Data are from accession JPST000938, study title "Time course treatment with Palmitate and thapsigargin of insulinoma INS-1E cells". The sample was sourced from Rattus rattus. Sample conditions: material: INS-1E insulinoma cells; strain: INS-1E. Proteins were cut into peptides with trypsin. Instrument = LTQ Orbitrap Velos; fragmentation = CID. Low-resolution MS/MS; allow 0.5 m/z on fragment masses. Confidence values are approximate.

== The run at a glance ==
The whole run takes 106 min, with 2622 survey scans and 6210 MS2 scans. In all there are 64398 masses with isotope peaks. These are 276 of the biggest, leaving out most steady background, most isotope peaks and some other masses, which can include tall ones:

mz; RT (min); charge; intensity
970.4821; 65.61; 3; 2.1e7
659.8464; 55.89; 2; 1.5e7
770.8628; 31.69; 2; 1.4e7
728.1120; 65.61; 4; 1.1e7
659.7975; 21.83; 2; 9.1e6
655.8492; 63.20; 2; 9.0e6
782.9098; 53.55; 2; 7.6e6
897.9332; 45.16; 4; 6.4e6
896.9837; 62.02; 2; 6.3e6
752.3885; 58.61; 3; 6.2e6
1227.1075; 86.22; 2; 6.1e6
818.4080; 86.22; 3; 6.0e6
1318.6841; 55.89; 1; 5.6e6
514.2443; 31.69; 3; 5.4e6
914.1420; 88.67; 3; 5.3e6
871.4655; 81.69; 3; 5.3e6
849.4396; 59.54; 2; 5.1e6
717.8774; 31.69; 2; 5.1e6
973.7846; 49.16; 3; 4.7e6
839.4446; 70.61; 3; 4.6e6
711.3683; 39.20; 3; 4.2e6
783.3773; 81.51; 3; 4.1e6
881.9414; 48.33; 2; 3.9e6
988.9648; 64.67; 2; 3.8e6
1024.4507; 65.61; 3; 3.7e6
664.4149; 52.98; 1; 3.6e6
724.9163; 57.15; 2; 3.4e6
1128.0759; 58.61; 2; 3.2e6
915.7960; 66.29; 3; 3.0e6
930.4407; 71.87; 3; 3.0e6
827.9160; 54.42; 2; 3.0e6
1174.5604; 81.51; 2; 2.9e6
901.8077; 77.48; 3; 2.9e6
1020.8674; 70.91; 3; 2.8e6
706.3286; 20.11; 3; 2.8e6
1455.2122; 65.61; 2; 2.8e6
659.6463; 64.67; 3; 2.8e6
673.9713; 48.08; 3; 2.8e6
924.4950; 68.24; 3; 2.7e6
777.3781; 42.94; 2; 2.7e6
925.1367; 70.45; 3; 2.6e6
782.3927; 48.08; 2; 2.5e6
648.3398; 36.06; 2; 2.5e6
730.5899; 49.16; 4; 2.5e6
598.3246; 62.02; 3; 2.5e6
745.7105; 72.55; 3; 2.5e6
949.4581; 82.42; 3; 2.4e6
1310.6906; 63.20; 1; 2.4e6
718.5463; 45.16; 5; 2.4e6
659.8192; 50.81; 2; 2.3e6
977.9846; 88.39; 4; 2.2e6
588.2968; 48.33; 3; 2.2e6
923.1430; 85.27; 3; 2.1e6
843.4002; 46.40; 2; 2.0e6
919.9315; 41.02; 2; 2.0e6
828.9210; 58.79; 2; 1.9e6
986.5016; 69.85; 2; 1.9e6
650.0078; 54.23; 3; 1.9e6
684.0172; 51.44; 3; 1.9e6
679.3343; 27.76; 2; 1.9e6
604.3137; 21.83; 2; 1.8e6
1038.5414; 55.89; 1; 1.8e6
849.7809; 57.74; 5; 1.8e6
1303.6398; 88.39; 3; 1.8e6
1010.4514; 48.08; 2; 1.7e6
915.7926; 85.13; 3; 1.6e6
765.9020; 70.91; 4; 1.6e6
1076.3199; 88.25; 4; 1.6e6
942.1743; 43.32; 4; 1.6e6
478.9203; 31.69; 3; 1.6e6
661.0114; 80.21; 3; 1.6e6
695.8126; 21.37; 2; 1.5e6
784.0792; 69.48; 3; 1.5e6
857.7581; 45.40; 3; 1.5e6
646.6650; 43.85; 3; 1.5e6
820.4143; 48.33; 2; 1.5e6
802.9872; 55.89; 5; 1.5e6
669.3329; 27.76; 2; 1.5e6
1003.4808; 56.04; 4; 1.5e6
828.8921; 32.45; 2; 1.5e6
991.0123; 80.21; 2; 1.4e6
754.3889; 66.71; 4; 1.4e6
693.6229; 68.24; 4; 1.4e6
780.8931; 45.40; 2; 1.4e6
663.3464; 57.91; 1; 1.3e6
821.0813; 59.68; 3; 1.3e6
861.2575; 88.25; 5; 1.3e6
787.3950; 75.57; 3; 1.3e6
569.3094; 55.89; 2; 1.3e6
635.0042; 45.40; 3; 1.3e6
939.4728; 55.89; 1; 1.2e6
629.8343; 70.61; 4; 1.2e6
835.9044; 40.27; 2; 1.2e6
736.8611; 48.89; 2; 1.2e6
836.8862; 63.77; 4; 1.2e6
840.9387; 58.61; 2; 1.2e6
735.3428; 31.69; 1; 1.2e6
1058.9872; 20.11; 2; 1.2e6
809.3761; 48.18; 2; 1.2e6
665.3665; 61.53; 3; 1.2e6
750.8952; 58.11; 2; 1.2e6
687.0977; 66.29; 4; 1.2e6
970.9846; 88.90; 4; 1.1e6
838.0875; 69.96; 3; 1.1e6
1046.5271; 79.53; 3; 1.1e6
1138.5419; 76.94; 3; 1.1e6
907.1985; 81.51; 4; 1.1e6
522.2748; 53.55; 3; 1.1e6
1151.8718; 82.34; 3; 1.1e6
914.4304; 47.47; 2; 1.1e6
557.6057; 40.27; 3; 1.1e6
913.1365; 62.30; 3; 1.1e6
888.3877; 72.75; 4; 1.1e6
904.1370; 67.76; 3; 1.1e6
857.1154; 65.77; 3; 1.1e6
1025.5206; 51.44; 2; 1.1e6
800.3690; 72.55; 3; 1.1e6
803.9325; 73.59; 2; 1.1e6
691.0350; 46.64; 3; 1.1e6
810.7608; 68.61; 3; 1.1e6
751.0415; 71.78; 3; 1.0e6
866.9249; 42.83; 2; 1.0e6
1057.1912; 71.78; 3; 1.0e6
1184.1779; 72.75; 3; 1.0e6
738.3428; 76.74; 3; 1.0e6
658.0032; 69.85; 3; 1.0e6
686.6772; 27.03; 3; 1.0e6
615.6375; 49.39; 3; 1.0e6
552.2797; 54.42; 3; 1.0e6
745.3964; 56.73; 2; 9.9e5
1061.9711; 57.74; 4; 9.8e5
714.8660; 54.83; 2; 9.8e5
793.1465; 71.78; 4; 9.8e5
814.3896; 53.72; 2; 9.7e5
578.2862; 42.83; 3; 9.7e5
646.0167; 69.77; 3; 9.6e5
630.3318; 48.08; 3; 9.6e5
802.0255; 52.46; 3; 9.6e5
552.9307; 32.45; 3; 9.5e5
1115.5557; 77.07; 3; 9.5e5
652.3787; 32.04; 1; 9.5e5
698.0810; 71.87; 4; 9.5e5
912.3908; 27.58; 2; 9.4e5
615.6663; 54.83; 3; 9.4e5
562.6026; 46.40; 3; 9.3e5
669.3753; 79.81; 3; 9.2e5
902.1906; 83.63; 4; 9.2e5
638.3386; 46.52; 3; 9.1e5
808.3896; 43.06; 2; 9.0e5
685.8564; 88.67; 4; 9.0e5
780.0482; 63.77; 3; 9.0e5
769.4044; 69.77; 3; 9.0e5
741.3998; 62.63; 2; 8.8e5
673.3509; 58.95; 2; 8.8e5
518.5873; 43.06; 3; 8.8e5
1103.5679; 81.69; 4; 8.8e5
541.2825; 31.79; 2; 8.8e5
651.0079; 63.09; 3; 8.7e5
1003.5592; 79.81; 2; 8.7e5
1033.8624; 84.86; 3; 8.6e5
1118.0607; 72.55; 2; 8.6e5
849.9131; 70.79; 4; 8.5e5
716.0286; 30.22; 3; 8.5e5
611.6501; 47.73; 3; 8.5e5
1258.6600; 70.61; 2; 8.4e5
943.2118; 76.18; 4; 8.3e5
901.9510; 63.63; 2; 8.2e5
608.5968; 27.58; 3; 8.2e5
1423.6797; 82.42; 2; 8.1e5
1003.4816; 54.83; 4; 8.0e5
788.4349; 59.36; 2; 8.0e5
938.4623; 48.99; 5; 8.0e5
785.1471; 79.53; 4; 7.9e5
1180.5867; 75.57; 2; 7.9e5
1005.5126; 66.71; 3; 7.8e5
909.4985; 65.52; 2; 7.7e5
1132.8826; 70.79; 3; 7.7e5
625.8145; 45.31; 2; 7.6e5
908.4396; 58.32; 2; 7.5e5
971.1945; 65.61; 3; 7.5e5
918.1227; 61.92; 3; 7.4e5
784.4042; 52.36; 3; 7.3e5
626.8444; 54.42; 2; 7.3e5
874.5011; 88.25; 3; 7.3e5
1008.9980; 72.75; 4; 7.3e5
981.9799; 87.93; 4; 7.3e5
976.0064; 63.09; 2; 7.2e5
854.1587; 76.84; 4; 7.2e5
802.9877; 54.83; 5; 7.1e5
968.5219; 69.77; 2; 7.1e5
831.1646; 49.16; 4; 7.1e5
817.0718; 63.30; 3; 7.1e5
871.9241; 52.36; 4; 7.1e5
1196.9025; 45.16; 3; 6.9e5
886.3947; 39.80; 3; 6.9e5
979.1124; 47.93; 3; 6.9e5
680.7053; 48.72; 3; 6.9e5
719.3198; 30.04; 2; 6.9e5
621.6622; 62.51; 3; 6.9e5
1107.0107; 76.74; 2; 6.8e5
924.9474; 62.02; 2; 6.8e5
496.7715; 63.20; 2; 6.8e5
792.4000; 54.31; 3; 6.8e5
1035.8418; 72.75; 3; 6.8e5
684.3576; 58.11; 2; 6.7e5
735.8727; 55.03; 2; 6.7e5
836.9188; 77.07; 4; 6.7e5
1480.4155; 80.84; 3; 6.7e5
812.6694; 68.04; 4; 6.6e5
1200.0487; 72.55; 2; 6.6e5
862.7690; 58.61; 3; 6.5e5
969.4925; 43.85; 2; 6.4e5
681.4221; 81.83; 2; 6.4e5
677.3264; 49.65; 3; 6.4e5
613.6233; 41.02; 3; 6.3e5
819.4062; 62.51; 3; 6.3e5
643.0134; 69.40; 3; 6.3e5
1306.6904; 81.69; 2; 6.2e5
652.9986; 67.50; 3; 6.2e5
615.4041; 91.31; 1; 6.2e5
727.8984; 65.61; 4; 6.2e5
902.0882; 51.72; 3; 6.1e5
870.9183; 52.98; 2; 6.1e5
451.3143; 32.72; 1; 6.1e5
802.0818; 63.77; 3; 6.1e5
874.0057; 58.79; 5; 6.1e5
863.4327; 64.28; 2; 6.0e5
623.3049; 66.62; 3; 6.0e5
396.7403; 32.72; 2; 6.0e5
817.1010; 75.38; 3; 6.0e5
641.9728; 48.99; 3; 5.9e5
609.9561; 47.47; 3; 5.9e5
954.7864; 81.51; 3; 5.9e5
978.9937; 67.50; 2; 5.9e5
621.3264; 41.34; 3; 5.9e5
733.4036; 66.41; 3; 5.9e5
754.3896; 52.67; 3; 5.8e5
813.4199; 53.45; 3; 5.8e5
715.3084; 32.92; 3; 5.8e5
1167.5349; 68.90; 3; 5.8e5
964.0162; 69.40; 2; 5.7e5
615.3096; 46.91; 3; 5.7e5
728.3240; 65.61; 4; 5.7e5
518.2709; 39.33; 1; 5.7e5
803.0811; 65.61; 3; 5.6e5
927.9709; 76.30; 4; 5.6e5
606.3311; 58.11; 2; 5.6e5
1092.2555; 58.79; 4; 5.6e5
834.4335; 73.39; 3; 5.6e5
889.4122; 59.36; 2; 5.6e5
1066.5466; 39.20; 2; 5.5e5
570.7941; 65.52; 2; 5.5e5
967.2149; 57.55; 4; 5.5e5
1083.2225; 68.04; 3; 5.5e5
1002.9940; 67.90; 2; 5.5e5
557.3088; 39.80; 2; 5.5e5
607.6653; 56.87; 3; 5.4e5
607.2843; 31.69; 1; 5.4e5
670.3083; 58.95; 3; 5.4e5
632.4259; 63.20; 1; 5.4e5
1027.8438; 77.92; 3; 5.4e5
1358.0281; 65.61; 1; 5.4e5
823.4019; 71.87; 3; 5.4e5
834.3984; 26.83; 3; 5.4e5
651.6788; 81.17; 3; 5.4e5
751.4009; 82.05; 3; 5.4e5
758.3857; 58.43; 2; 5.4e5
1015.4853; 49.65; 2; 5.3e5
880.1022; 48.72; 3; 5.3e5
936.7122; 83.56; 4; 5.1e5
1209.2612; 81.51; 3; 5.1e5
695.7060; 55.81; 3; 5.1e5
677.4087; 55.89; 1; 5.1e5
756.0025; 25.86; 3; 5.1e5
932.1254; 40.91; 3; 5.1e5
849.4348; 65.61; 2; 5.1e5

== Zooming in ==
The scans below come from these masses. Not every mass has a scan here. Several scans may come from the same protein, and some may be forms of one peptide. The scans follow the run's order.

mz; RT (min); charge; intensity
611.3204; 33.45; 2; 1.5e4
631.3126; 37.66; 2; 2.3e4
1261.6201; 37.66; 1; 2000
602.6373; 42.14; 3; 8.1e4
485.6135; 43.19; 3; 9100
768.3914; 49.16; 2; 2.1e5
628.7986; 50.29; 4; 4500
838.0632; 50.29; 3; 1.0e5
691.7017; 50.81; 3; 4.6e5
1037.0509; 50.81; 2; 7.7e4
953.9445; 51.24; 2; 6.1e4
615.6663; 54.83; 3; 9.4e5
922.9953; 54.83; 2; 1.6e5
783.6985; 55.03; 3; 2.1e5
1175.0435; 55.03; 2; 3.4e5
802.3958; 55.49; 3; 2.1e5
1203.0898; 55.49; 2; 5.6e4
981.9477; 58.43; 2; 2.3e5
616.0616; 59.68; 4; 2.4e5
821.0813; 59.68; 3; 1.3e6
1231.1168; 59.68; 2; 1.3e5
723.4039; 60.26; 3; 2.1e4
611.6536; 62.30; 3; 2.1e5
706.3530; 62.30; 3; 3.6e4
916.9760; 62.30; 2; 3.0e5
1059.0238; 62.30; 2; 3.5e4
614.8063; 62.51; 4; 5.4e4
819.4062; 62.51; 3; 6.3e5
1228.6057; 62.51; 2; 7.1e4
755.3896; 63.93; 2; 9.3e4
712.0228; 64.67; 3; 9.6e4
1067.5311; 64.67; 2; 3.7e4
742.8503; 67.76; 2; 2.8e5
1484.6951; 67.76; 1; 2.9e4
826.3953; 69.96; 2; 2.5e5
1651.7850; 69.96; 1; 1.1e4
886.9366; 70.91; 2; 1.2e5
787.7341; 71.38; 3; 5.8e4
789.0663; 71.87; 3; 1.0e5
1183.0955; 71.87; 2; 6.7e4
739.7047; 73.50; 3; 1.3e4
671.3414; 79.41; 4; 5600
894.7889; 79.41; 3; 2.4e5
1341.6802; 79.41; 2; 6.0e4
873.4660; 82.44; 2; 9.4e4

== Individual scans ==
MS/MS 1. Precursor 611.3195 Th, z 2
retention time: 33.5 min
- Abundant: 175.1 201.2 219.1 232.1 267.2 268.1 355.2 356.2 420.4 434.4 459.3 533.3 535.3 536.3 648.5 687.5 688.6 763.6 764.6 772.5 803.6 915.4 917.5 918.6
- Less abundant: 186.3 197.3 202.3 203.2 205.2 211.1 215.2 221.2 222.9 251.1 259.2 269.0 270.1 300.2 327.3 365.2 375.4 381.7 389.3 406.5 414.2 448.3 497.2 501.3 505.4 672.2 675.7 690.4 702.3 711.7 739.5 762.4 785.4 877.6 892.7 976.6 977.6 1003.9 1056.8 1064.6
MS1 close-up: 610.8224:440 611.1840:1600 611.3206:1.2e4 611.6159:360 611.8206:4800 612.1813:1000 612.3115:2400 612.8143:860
Ion assignments: y1 = 175.1, y4 = 459.3, y6 = 687.5, b1 = 420.4, b2 = 535.3, b3 = 648.5, b4 = 763.6, b5 = 877.6, b6 = 976.6, y3-H2O = 327.3, b2 isotope = 536.3
ID: [iTRAQ8plex]-DDIDNVAR - 0.98
Protein: SWI/SNF related, matrix associated, actin dependent regulator of chromatin, subfamily a, member 1 (Smarca1, A0A8I5YCJ3, Rattus norvegicus)

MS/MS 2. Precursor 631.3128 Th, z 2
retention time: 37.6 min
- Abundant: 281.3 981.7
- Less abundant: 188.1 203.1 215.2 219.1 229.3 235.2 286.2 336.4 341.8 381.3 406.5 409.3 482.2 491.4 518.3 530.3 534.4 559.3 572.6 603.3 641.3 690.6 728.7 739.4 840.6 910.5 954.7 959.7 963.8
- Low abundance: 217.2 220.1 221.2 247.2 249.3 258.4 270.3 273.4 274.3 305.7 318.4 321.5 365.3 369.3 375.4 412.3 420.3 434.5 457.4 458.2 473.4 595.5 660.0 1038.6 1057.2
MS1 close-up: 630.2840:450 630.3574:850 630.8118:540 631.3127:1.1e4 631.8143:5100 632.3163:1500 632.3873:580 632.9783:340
Ion assignments: y2 = 281.3, y6 = 641.3, b1 = 406.5, b2 = 534.4, b6 = 910.5, b7 = 981.7, b3-H2O = 603.3, b4-H2O = 690.6
ID: [iTRAQ8plex]-TQSSDSAYV - 0.95
Protein: Gap junction delta-2 protein (Gjd2, O70610, Rattus norvegicus)

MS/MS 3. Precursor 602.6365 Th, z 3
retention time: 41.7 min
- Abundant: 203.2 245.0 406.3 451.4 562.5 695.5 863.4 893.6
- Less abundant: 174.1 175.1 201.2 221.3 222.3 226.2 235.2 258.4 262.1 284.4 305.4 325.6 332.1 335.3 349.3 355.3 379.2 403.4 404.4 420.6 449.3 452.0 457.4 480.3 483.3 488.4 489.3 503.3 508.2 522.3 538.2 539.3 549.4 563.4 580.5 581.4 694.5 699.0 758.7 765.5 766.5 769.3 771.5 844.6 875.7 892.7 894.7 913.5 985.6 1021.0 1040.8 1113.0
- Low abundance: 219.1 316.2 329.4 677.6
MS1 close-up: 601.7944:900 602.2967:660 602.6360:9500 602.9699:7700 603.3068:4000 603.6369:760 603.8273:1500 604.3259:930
Ion assignments: y1 = 451.4, y1++ = 226.2, y2 = 580.5, y3 = 695.5, y4 = 766.5, y5 = 913.5, y5++ = 457.4, b1 = 406.3, b4 = 765.5, b5 = 893.6, y2-H2O = 562.5, b2-H2O = 503.3, y2-H2O isotope = 563.4, b5 isotope = 894.7
ID: [iTRAQ8plex]-TDDEQFADEK[iTRAQ8plex] - 0.99
Protein: Calcium binding protein 39-like (Cab39l, F7FIZ4, Rattus norvegicus)

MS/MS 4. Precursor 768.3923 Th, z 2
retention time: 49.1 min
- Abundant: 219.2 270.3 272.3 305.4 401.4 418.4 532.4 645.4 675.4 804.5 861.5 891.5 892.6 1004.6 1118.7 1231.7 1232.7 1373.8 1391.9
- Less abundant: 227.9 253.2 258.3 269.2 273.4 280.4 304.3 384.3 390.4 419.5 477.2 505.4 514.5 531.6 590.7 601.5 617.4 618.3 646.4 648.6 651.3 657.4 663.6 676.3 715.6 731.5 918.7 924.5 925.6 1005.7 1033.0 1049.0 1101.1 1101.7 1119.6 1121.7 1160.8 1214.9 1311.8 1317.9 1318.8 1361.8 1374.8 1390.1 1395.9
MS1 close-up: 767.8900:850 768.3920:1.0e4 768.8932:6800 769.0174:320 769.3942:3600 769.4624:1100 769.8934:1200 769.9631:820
Ion assignments: y2 = 304.3, y3 = 401.4, y5 = 618.3, y6 = 675.4, y7 = 804.5, y8 = 891.5, y9 = 1004.6, y10 = 1118.7, b1 = 418.4, b2 = 532.4, b3 = 645.4, b5 = 861.5, b6 = 918.7, b10 = 1361.8, y3-NH3 = 384.3, y6-H2O = 657.4, y10-NH3 = 1101.7, b2-H2O = 514.5, b4-NH3 = 715.6, b9-H2O = 1214.9, a1 = 390.4, a3 = 617.4, b1 isotope = 419.5, b3 isotope = 646.4, y6 isotope = 676.3, y8 isotope = 892.6, y9 isotope = 1005.7, y10 isotope = 1119.6
ID: [iTRAQ8plex]-INISEGNCPER - 0.99
Protein: Poly(rC) binding protein 2 (Pcbp2, A0A0G2QC00, Rattus norvegicus)

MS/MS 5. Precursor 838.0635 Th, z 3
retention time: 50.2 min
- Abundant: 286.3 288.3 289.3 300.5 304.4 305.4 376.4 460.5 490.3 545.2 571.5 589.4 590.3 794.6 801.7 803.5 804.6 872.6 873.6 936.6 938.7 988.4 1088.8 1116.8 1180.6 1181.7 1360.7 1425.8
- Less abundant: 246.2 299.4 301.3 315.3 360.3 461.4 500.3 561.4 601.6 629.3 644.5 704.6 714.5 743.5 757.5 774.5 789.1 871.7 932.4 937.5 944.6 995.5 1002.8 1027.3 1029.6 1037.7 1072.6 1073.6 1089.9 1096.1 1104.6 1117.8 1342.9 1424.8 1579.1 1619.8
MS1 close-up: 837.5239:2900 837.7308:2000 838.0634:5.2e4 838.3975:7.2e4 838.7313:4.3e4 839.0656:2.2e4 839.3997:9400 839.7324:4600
Ion assignments: y2 = 288.3, y4 = 460.5, y5 = 589.4, y7 = 803.5, y9++ = 545.2, y13++ = 789.1, b1 = 376.4, b2 = 490.3, b3 = 561.4, b6 = 936.6, b8 = 1180.6, b10 = 1424.8, b15++ = 1027.3, y5-H2O = 571.5, y5 isotope = 590.3, b6 isotope = 937.5, b8 isotope = 1181.7
ID: [iTRAQ8plex]-ANAM[Oxidation]LDEDEDERVDETALR - 0.99
Protein: Ubiquitin-associated domain-containing protein 1 (Ubac1, Q5XIR9, Rattus norvegicus)

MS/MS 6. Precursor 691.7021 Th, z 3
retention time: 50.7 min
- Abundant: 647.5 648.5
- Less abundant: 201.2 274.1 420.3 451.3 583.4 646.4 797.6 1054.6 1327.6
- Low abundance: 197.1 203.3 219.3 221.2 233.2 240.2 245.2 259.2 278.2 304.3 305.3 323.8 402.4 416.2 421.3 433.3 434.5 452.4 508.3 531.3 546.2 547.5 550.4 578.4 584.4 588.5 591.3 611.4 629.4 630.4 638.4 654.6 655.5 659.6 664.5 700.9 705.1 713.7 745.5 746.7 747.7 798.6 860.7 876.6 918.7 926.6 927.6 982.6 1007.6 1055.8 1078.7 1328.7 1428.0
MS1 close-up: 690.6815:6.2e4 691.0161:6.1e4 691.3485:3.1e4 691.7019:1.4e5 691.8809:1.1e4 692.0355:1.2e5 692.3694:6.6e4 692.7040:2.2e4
Ion assignments: y1 = 451.3, y2 = 550.4, y3 = 647.5, b1 = 420.3, b2 = 583.4, b4 = 797.6, b5 = 926.6, b6 = 1054.6, b9 = 1327.6, y1-H2O = 433.3, b1 isotope = 421.3, y1 isotope = 452.4, b2 isotope = 584.4, y3 isotope = 648.5, b4 isotope = 798.6, b6 isotope = 1055.8, b9 isotope = 1328.7
ID: [iTRAQ8plex]-DYVDEQTGDVPVK[iTRAQ8plex] - 0.99
Protein: Syndetin (Vps50, F1LSG8, Rattus norvegicus)

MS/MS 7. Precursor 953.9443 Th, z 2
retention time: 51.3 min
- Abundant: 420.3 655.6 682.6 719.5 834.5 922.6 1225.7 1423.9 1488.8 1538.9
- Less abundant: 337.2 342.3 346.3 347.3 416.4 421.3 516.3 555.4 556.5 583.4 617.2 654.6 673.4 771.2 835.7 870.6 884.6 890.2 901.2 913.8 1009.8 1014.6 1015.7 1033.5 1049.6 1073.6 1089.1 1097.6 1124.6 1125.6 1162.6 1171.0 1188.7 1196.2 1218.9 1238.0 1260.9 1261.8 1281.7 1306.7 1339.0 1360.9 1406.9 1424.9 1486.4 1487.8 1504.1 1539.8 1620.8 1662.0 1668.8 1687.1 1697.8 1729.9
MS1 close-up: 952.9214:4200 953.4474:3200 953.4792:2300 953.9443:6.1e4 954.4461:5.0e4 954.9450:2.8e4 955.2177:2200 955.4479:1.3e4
Ion assignments: y6 = 719.5, y7 = 834.5, y10 = 1225.7, y12 = 1487.8, b1 = 420.3, b2 = 583.4, b3 = 682.6, b6 = 1073.6, b7 = 1188.7, y3-NH3 = 342.3, y11-H2O = 1306.7, a2 = 555.4, a3 = 654.6, b1 isotope = 421.3
ID: [iTRAQ8plex]-DYVM[Oxidation]EDDVNM[Oxidation]AIR - 0.90
Protein: DNA replication licensing factor MCM2 (Mcm2, D3ZP96, Rattus norvegicus)

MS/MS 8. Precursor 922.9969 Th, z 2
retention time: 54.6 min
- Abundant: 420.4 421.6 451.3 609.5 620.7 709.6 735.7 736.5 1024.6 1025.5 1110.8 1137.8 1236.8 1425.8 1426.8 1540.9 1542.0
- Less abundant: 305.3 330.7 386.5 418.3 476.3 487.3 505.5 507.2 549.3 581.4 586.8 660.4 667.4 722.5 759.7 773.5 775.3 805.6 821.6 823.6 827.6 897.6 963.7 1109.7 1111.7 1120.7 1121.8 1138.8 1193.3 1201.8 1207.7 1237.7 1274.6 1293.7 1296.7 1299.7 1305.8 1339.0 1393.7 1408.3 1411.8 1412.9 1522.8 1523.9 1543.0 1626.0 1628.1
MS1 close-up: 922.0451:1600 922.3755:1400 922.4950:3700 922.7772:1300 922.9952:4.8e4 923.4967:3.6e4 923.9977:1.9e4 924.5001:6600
Ion assignments: y1 = 451.3, y3 = 609.5, y5 = 821.6, y7 = 1110.8, y9 = 1339.0, y10 = 1425.8, b1 = 420.4, b2 = 507.2, b3 = 620.7, b4 = 735.7, b6 = 1024.6, b7 = 1137.8, b8 = 1236.8, y2-NH3 = 505.5, y8-H2O = 1207.7, b7-NH3 = 1120.7, b9-H2O = 1305.8, a7 = 1109.7, b4 isotope = 736.5, b6 isotope = 1025.5, y7 isotope = 1111.7, b7 isotope = 1138.8, b8 isotope = 1237.7, y10 isotope = 1426.8
ID: [iTRAQ8plex]-N[Deamidated]SLDC[Carbamidomethyl]EIVSAK[iTRAQ8plex] - 0.98
Protein: Adenylyl cyclase-associated protein 1 (Cap1, Q08163, Rattus norvegicus)

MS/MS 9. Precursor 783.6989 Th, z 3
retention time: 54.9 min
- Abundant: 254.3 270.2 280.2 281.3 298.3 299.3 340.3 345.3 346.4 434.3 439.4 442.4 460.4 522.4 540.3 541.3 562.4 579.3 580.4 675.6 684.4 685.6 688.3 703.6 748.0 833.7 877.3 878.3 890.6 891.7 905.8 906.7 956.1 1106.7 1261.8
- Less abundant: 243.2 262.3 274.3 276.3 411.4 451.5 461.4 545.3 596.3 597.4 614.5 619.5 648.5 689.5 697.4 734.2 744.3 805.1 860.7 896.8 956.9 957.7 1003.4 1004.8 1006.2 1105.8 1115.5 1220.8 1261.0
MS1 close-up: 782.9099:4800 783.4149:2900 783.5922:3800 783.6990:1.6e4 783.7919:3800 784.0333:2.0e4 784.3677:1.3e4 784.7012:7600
Ion assignments: y15++ = 805.1, y16++ = 833.7, y17++ = 877.3, y18++ = 905.8, y19++ = 956.1, b2 = 243.2, b3 = 340.3, b4 = 439.4, b5 = 540.3, b7 = 684.4, b5-H2O = 522.4, b6-H2O or y17-H2O+++ = 579.3, b5 isotope = 541.3, b7 isotope = 685.6
ID: [Acetyl]-AEPVTGSGDPAFSPVASDSGM[Oxidation]RR - 0.90
Protein: Scaffold attachment factor B2 (Safb2, A0A8I6AJV7, Rattus norvegicus)

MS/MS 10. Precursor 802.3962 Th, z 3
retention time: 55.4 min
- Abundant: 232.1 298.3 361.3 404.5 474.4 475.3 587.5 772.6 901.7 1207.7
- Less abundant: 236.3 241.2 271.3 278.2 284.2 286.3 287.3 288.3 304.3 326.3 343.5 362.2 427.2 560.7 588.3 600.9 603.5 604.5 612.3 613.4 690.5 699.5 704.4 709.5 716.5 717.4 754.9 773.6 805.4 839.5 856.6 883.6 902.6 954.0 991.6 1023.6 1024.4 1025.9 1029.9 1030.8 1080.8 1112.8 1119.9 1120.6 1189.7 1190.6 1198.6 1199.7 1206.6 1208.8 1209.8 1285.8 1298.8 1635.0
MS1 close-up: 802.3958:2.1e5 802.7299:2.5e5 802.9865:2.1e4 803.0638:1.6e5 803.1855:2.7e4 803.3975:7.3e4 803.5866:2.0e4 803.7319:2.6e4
Ion assignments: y2 = 304.3, y3 = 361.3, y4 = 474.4, y5 = 587.5, y11 = 1198.6, y12 = 1285.8, b1 = 404.5, b3 = 603.5, b4 = 690.5, b5 = 805.4, b7 = 991.6, b8 = 1120.6, b9 = 1207.7, b9++ = 604.5, y2-H2O = 286.3, y8-H2O = 883.6, b9-H2O = 1189.7, y14++ or y7 = 772.6, y8 or y17++ = 901.7, y3 isotope = 362.2, y5 isotope = 588.3, y11 isotope = 1199.7, b9 isotope = 1208.8
ID: [iTRAQ8plex]-VAQSDGEESPAEEGQLLGER - 0.99
Protein: Protein transport protein Sec31A (Sec31a, Q9Z2Q1, Rattus norvegicus)

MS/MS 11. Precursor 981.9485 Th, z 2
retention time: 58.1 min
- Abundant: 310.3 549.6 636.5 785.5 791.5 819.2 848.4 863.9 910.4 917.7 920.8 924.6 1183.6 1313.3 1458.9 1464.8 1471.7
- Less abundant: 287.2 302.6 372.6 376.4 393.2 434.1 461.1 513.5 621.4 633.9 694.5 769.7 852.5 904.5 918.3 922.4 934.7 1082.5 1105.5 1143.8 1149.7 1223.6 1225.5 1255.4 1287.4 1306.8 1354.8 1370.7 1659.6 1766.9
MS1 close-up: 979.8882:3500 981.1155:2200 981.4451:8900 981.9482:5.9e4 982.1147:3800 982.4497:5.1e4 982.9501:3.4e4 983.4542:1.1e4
Ion assignments: -
ID: unassigned

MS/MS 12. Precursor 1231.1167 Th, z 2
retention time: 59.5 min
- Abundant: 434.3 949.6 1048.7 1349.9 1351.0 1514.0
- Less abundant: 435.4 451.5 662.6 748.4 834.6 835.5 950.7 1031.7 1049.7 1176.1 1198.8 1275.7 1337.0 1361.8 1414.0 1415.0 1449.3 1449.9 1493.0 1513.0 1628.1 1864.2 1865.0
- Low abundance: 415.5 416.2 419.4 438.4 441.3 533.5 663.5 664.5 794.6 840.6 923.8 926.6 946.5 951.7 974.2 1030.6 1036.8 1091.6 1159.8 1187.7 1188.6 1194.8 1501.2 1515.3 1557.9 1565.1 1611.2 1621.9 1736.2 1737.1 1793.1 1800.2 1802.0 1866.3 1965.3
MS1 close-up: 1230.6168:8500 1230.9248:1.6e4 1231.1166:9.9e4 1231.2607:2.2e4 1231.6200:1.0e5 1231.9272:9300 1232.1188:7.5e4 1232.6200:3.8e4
Ion assignments: y1 = 451.5, y4 = 840.6, y7 = 1187.7, y9 = 1414.0, y10 = 1513.0, y11 = 1628.1, b1 = 434.3, b2 = 533.5, b3 = 662.6, b5 = 834.6, b6 = 949.6, b7 = 1048.7, b10 = 1361.8, b12 = 1621.9, b14 = 1864.2, b7-H2O = 1030.6, b7-NH3 = 1031.7, b1 isotope = 435.4, b3 isotope = 663.5, b5 isotope = 835.5, b6 isotope = 950.7, b7 isotope = 1049.7, y9 isotope = 1415.0, b14 isotope = 1865.0
ID: [iTRAQ8plex]-EVEGDDVPESIM[Oxidation]LEM[Oxidation]K[iTRAQ8plex] - 0.99
Protein: Heterogeneous nuclear ribonucleoprotein U-like protein 2 (Hnrnpul2, A6HZV0, Rattus norvegicus)

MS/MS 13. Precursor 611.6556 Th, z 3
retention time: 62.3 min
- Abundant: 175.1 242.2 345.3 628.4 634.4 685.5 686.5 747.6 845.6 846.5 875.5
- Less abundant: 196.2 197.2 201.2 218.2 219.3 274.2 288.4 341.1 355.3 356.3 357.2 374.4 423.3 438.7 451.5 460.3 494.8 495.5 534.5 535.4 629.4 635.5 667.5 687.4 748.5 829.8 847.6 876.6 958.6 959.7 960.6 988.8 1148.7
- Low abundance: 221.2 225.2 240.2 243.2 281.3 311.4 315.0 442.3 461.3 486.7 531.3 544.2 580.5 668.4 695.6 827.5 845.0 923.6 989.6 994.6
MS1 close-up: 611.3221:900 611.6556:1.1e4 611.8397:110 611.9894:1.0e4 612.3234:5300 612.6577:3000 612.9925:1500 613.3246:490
Ion assignments: y1 = 175.1, y2 = 288.4, y3 = 345.3, y4 = 460.3, y5 = 531.3, y6 = 628.4, y7 = 685.5, y8 = 845.6, y8++ = 423.3, y9 = 958.6, b2 = 535.4, b3 = 634.4, b4 = 747.6, b5 = 875.5, b7 = 1148.7, y4-H2O = 442.3, y4 isotope = 461.3, y6 isotope = 629.4, b3 isotope = 635.5, y7 isotope = 686.5, b4 isotope = 748.5, y8 isotope = 846.5, b5 isotope = 876.6, y9 isotope = 959.7
ID: [iTRAQ8plex]-DDVIQIC[Carbamidomethyl]GPADGIR - 0.99
Protein: RCG50655 (Tfcp2, A6KCK2, Rattus norvegicus)

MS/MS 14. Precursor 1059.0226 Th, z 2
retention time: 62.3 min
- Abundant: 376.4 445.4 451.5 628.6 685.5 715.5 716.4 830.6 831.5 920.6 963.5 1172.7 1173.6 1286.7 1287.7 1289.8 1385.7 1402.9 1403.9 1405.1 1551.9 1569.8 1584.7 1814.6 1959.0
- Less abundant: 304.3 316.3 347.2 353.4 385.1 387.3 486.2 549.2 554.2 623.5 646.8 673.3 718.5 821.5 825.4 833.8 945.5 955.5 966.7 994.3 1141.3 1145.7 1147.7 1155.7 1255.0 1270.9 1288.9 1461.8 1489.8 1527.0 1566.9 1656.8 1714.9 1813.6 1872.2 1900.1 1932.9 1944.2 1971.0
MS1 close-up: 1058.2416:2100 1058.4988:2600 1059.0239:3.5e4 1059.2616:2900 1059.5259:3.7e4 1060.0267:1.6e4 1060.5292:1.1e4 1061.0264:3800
Ion assignments: y3 = 347.2, y6 = 628.6, y7 = 715.5, y8 = 830.6, y11 = 1172.7, y12 = 1286.7, y15 = 1584.7, b4 = 718.5, b10 = 1402.9, b11 = 1489.8, y15-H2O = 1566.9, b9-NH3 = 1270.9, b10-NH3 = 1385.7, b12-NH3 = 1569.8, b13-NH3 = 1656.8, a1 = 376.4, a11 = 1461.8, b8-NH3 or y11-NH3 = 1155.7
ID: [iTRAQ8plex]-VENALNNLDDSPSPGDR - 0.99
Protein: Protein Shroom2 (Shroom2, Q7TP36, Rattus norvegicus)

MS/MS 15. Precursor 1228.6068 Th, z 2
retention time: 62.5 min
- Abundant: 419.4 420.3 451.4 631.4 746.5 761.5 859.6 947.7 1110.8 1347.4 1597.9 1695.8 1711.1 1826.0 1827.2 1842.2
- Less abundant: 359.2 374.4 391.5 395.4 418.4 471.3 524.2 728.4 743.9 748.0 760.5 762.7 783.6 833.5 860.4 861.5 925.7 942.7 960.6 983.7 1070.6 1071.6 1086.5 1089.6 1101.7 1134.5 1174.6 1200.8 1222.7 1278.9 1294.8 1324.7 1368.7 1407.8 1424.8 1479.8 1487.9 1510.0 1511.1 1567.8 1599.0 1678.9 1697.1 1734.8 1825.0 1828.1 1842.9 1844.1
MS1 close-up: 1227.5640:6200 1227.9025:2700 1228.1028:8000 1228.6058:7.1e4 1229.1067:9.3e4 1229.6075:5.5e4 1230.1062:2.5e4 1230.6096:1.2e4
Ion assignments: y1 = 451.4, y3 = 761.5, y5 = 947.7, y6 = 1110.8, y8 = 1368.7, y10 = 1597.9, y11 = 1711.1, y12 = 1826.0, b1 = 419.4, b3 = 631.4, b4 = 746.5, b5 = 859.6, b6 = 960.6, b12 = 1695.8, b13 = 1842.9, y7-NH3 = 1222.7, y9-NH3 = 1479.8, b4-H2O = 728.4, b6-H2O = 942.7, b7-H2O = 1070.6, b12-NH3 = 1678.9, b13-H2O = 1825.0, a1 = 391.5, b1 isotope = 420.3, y3 isotope = 762.7, y10 isotope = 1599.0, y12 isotope = 1827.2, b13 isotope = 1844.1
ID: [iTRAQ8plex]-NPDDITQEEYGEFYK[iTRAQ8plex] - 0.99
Protein: Heat shock protein HSP 90-beta (Hsp90ab1, P34058, Rattus norvegicus)

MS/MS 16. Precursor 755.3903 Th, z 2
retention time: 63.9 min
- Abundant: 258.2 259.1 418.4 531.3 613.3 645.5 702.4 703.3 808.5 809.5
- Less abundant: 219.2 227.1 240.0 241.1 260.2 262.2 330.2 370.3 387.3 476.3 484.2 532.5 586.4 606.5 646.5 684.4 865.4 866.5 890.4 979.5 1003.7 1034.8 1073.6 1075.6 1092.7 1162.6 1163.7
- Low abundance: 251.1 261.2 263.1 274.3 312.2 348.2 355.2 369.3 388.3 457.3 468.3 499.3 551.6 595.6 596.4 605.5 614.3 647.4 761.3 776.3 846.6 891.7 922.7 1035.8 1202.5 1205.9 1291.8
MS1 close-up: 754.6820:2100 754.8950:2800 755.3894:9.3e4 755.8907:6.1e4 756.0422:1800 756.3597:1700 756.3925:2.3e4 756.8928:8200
Ion assignments: y2 = 219.2, y3 = 348.2, y4 = 476.3, y6 = 702.4, y7 = 865.4, y8 = 979.5, y9 = 1092.7, b1 = 418.4, b2 = 531.3, b3 = 645.5, b4 = 808.5, b7 = 1162.6, b8 = 1291.8, y3-H2O = 330.2, y6-H2O = 684.4, b2 isotope = 532.5, b3 isotope = 646.5, y6 isotope = 703.3, b4 isotope = 809.5, b7 isotope = 1163.7
ID: [iTRAQ8plex]-ILNYPEQEEA - 0.99
Protein: E3 ubiquitin-protein ligase MARCHF5 (Marchf5, B0BNF6, Rattus norvegicus)

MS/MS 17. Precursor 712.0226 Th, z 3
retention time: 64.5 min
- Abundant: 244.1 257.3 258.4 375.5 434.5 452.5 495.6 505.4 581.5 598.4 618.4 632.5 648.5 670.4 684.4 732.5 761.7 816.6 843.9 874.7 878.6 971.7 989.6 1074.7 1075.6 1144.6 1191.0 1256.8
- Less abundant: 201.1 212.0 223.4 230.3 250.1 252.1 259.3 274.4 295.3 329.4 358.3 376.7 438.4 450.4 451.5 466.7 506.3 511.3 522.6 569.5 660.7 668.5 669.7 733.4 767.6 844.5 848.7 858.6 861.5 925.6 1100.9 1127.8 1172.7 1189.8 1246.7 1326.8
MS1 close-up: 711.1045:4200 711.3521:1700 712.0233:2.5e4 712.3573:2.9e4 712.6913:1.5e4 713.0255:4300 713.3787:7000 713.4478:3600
Ion assignments: y3 = 375.5, y6 = 732.5, y7 = 861.5, y8 = 989.6, y8++ = 495.6, b1 = 434.5, b2 = 505.4, b5 = 761.7, b6 = 874.7, b8 = 1074.7, y3-NH3 = 358.3, y7-NH3 = 844.5, y10-NH3 = 1172.7, b9-H2O = 1127.8, b16-H2O++ = 971.7, b2 isotope = 506.3, y6 isotope = 733.4, b8 isotope = 1075.6
ID: [iTRAQ8plex]-EAQAGLAEAQEDLEAER - 0.98
Protein: Myosin heavy chain 14 (Myh14, A0A8I6A9A3, Rattus norvegicus)

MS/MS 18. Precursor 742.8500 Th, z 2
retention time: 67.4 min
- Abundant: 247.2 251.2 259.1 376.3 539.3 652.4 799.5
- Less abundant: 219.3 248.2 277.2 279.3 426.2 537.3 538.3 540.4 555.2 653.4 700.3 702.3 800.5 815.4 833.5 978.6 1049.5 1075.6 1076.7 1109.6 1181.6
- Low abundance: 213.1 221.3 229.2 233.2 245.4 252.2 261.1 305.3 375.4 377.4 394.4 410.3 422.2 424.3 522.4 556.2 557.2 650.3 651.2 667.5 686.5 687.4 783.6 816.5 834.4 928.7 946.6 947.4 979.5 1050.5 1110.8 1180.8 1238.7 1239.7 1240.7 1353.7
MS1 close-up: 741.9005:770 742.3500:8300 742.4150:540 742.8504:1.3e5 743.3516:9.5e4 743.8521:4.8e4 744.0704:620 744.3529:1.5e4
Ion assignments: y2 = 247.2, y3 = 410.3, y4 = 557.2, y5 = 686.5, y6 = 833.5, y7 = 946.6, y8 = 1109.6, b1 = 376.3, b2 = 539.3, b3 = 652.4, b4 = 799.5, b5 = 928.7, b6 = 1075.6, b7 = 1238.7, b8 = 1353.7, y2-H2O = 229.2, y6-H2O = 815.4, b1 isotope = 377.4, b2 isotope = 540.4, b3 isotope = 653.4, b4 isotope = 800.5, y6 isotope = 834.4, y7 isotope = 947.4, b6 isotope = 1076.7, y8 isotope = 1110.8
ID: [iTRAQ8plex]-AYLM[Oxidation]EM[Oxidation]YDI - 0.99
Protein: Src kinase-associated phosphoprotein 2 (Skap2, Q920G0, Rattus norvegicus)

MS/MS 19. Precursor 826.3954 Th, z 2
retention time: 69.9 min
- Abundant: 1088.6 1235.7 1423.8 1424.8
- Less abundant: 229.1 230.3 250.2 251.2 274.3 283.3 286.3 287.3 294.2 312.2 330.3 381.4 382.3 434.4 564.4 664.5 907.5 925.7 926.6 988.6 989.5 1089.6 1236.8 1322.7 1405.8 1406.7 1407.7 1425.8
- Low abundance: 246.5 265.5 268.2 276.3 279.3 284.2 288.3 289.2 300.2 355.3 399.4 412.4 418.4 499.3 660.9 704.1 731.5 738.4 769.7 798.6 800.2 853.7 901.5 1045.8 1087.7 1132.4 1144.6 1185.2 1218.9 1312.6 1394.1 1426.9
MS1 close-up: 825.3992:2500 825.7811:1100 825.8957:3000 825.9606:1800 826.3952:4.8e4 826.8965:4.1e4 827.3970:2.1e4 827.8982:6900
Ion assignments: y2 = 229.1, y3 = 330.3, y5 = 564.4, y8 = 988.6, b1 = 434.4, b3 = 664.5, b5 = 925.7, b6 = 1088.6, b7 = 1235.7, b8 = 1322.7, b9 = 1423.8, y3-H2O = 312.2, y4-H2O = 399.4, b5-H2O = 907.5, b9-H2O = 1405.8, b5 isotope = 926.6, b6 isotope = 1089.6, b7 isotope = 1236.8, b9-H2O isotope = 1406.7, b9 isotope = 1424.8
ID: [iTRAQ8plex]-ETEC[Carbamidomethyl]TYFSTPL - 0.99
Protein: Malate dehydrogenase, mitochondrial (Mdh2, P04636, Rattus norvegicus)

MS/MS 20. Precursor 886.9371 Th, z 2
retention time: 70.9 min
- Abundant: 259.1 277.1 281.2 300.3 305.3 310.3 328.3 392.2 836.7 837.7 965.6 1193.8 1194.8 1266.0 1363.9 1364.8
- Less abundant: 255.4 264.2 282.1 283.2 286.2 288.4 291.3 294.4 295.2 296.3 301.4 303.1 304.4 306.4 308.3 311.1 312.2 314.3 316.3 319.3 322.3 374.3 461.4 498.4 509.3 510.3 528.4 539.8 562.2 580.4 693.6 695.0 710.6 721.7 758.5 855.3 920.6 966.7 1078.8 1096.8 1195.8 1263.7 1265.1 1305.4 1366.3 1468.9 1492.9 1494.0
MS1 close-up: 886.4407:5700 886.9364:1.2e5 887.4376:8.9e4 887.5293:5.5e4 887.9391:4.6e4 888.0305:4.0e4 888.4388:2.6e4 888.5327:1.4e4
Ion assignments: y2 = 281.2, y4 = 509.3, y5 = 580.4, b1 = 461.4, b3 = 721.7, b4 = 836.7, b5 = 965.6, b6 = 1078.8, b7 = 1193.8, b9 = 1363.9, b10 = 1492.9, y2-NH3 = 264.2, y3-H2O = 392.2, y8-NH3 = 920.6, a3 = 693.6, b4 isotope = 837.7, b5 isotope = 966.7, b7 isotope = 1194.8, b9 isotope = 1364.8, b10 isotope = 1494.0
ID: [iTRAQ8plex]-RFLDELDAVEM[Oxidation]D - 0.99
Protein: DNA-directed RNA polymerases I and III subunit RPAC1 (Polr1c, A6JIS7, Rattus norvegicus)

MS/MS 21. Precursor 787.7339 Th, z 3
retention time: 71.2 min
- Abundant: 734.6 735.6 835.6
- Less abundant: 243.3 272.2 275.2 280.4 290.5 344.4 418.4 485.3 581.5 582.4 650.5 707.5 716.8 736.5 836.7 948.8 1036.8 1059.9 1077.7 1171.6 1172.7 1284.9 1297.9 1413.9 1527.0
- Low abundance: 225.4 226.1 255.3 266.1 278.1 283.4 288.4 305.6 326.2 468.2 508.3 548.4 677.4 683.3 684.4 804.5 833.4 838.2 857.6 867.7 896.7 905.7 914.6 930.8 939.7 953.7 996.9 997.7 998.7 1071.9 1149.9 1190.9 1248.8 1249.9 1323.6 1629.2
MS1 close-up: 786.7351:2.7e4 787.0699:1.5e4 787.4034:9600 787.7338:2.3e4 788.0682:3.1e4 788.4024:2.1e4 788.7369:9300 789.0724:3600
Ion assignments: -
ID: no reliable match

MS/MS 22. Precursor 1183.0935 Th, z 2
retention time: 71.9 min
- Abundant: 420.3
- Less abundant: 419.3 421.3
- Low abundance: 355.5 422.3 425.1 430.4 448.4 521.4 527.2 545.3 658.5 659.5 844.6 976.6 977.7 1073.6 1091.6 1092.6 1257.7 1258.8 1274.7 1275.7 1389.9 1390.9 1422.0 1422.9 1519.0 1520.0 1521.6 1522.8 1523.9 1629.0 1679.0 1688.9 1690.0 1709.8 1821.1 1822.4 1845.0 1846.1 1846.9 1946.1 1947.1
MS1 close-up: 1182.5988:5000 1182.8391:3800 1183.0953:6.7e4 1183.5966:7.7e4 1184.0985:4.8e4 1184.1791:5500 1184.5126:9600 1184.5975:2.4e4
Ion assignments: y4 = 448.4, y5 = 545.3, y6 = 658.5, y8 = 844.6, y17 = 1946.1, b1 = 420.3, b7 = 1091.6, b9 = 1422.9, b10 = 1521.6, b13 = 1821.1, y11-NH3 = 1257.7, y14-H2O = 1629.0, b1 isotope = 421.3, y6 isotope = 659.5, b7 isotope = 1092.6, y11-NH3 isotope = 1258.8
ID: [iTRAQ8plex]-DTPTQEDW[Dioxidation]LVSVLPEGSR - 0.85
Protein: Xaa-Pro aminopeptidase 1 (Xpnpep1, O54975, Rattus norvegicus)

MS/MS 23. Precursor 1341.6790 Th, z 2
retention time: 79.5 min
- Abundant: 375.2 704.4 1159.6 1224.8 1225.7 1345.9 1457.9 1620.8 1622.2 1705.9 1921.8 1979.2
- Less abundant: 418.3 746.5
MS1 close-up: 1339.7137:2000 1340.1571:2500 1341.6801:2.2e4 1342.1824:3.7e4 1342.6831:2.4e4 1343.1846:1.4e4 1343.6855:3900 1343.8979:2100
Ion assignments: y10 = 1159.6, y13 = 1457.9, y14 = 1620.8, y17 = 1979.2, b1 = 418.3, b4 = 704.4, b13-H2O = 1705.9
ID: [iTRAQ8plex]-LQSAENDYINASLVDIEEAQR - 0.90
Protein: Tyrosine-protein phosphatase non-receptor type 2 (Ptpn2, P35233, Rattus norvegicus)

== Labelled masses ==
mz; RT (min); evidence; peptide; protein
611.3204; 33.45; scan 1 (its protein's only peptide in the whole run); [iTRAQ8plex]-DDIDNVAR; Smarca1 (rests on one peptide)
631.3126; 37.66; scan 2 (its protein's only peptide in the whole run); [iTRAQ8plex]-TQSSDSAYV; Gjd2 (rests on one peptide)
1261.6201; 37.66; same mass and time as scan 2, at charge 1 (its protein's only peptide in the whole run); [iTRAQ8plex]-TQSSDSAYV; Gjd2 (rests on one peptide)
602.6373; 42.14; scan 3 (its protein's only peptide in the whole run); [iTRAQ8plex]-TDDEQFADEK[iTRAQ8plex]; Cab39l (rests on one peptide)
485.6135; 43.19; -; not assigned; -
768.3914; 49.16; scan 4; [iTRAQ8plex]-INISEGNCPER; Pcbp2
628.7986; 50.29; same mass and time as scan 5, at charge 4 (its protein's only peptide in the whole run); [iTRAQ8plex]-ANAM[Oxidation]LDEDEDERVDETALR; Ubac1 (rests on one peptide)
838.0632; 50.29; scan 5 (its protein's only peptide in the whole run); [iTRAQ8plex]-ANAM[Oxidation]LDEDEDERVDETALR; Ubac1 (rests on one peptide)
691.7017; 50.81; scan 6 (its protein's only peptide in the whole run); [iTRAQ8plex]-DYVDEQTGDVPVK[iTRAQ8plex]; Vps50 (rests on one peptide)
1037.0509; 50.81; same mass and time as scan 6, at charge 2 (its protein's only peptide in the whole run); [iTRAQ8plex]-DYVDEQTGDVPVK[iTRAQ8plex]; Vps50 (rests on one peptide)
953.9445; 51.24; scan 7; [iTRAQ8plex]-DYVM[Oxidation]EDDVNM[Oxidation]AIR; Mcm2
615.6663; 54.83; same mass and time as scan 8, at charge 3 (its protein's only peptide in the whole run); [iTRAQ8plex]-N[Deamidated]SLDC[Carbamidomethyl]EIVSAK[iTRAQ8plex]; Cap1 (rests on one peptide)
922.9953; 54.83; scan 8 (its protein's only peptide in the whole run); [iTRAQ8plex]-N[Deamidated]SLDC[Carbamidomethyl]EIVSAK[iTRAQ8plex]; Cap1 (rests on one peptide)
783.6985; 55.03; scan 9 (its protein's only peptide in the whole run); [Acetyl]-AEPVTGSGDPAFSPVASDSGM[Oxidation]RR; Safb2 (rests on one peptide)
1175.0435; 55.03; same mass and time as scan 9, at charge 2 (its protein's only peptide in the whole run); [Acetyl]-AEPVTGSGDPAFSPVASDSGM[Oxidation]RR; Safb2 (rests on one peptide)
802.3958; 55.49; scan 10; [iTRAQ8plex]-VAQSDGEESPAEEGQLLGER; Sec31a
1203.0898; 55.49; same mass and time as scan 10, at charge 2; [iTRAQ8plex]-VAQSDGEESPAEEGQLLGER; Sec31a
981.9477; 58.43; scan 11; not assigned; -
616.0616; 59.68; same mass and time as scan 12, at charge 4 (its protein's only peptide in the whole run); [iTRAQ8plex]-EVEGDDVPESIM[Oxidation]LEM[Oxidation]K[iTRAQ8plex]; Hnrnpul2 (rests on one peptide)
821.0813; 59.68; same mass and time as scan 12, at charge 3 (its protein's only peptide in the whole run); [iTRAQ8plex]-EVEGDDVPESIM[Oxidation]LEM[Oxidation]K[iTRAQ8plex]; Hnrnpul2 (rests on one peptide)
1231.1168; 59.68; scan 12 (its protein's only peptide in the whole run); [iTRAQ8plex]-EVEGDDVPESIM[Oxidation]LEM[Oxidation]K[iTRAQ8plex]; Hnrnpul2 (rests on one peptide)
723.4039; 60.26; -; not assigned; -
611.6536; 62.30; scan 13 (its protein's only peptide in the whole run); [iTRAQ8plex]-DDVIQIC[Carbamidomethyl]GPADGIR; Tfcp2 (rests on one peptide)
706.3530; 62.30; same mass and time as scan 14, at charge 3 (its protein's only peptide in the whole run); [iTRAQ8plex]-VENALNNLDDSPSPGDR; Shroom2 (rests on one peptide)
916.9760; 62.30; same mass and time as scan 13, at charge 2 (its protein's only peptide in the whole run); [iTRAQ8plex]-DDVIQIC[Carbamidomethyl]GPADGIR; Tfcp2 (rests on one peptide)
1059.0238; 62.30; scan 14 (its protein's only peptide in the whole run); [iTRAQ8plex]-VENALNNLDDSPSPGDR; Shroom2 (rests on one peptide)
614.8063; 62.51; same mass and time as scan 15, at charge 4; [iTRAQ8plex]-NPDDITQEEYGEFYK[iTRAQ8plex]; Hsp90ab1
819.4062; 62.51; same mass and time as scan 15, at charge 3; [iTRAQ8plex]-NPDDITQEEYGEFYK[iTRAQ8plex]; Hsp90ab1
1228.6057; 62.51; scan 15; [iTRAQ8plex]-NPDDITQEEYGEFYK[iTRAQ8plex]; Hsp90ab1
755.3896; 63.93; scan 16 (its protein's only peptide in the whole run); [iTRAQ8plex]-ILNYPEQEEA; Marchf5 (rests on one peptide)
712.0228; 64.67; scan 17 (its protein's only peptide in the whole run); [iTRAQ8plex]-EAQAGLAEAQEDLEAER; Myh14 (rests on one peptide)
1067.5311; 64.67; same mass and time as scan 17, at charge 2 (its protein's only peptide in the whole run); [iTRAQ8plex]-EAQAGLAEAQEDLEAER; Myh14 (rests on one peptide)
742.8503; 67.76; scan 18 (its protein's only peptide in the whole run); [iTRAQ8plex]-AYLM[Oxidation]EM[Oxidation]YDI; Skap2 (rests on one peptide)
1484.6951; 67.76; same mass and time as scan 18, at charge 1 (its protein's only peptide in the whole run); [iTRAQ8plex]-AYLM[Oxidation]EM[Oxidation]YDI; Skap2 (rests on one peptide)
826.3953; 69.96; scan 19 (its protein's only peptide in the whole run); [iTRAQ8plex]-ETEC[Carbamidomethyl]TYFSTPL; Mdh2 (rests on one peptide)
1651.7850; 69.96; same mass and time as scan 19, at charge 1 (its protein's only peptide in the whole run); [iTRAQ8plex]-ETEC[Carbamidomethyl]TYFSTPL; Mdh2 (rests on one peptide)
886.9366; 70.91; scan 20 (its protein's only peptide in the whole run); [iTRAQ8plex]-RFLDELDAVEM[Oxidation]D; Polr1c (rests on one peptide)
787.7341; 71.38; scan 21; not assigned; -
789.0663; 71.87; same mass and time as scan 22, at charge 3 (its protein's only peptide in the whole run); [iTRAQ8plex]-DTPTQEDW[Dioxidation]LVSVLPEGSR; Xpnpep1 (rests on one peptide)
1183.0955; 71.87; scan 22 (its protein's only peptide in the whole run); [iTRAQ8plex]-DTPTQEDW[Dioxidation]LVSVLPEGSR; Xpnpep1 (rests on one peptide)
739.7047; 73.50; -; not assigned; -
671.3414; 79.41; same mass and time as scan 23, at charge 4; [iTRAQ8plex]-LQSAENDYINASLVDIEEAQR; Ptpn2
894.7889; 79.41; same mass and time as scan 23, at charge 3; [iTRAQ8plex]-LQSAENDYINASLVDIEEAQR; Ptpn2
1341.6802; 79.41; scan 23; [iTRAQ8plex]-LQSAENDYINASLVDIEEAQR; Ptpn2
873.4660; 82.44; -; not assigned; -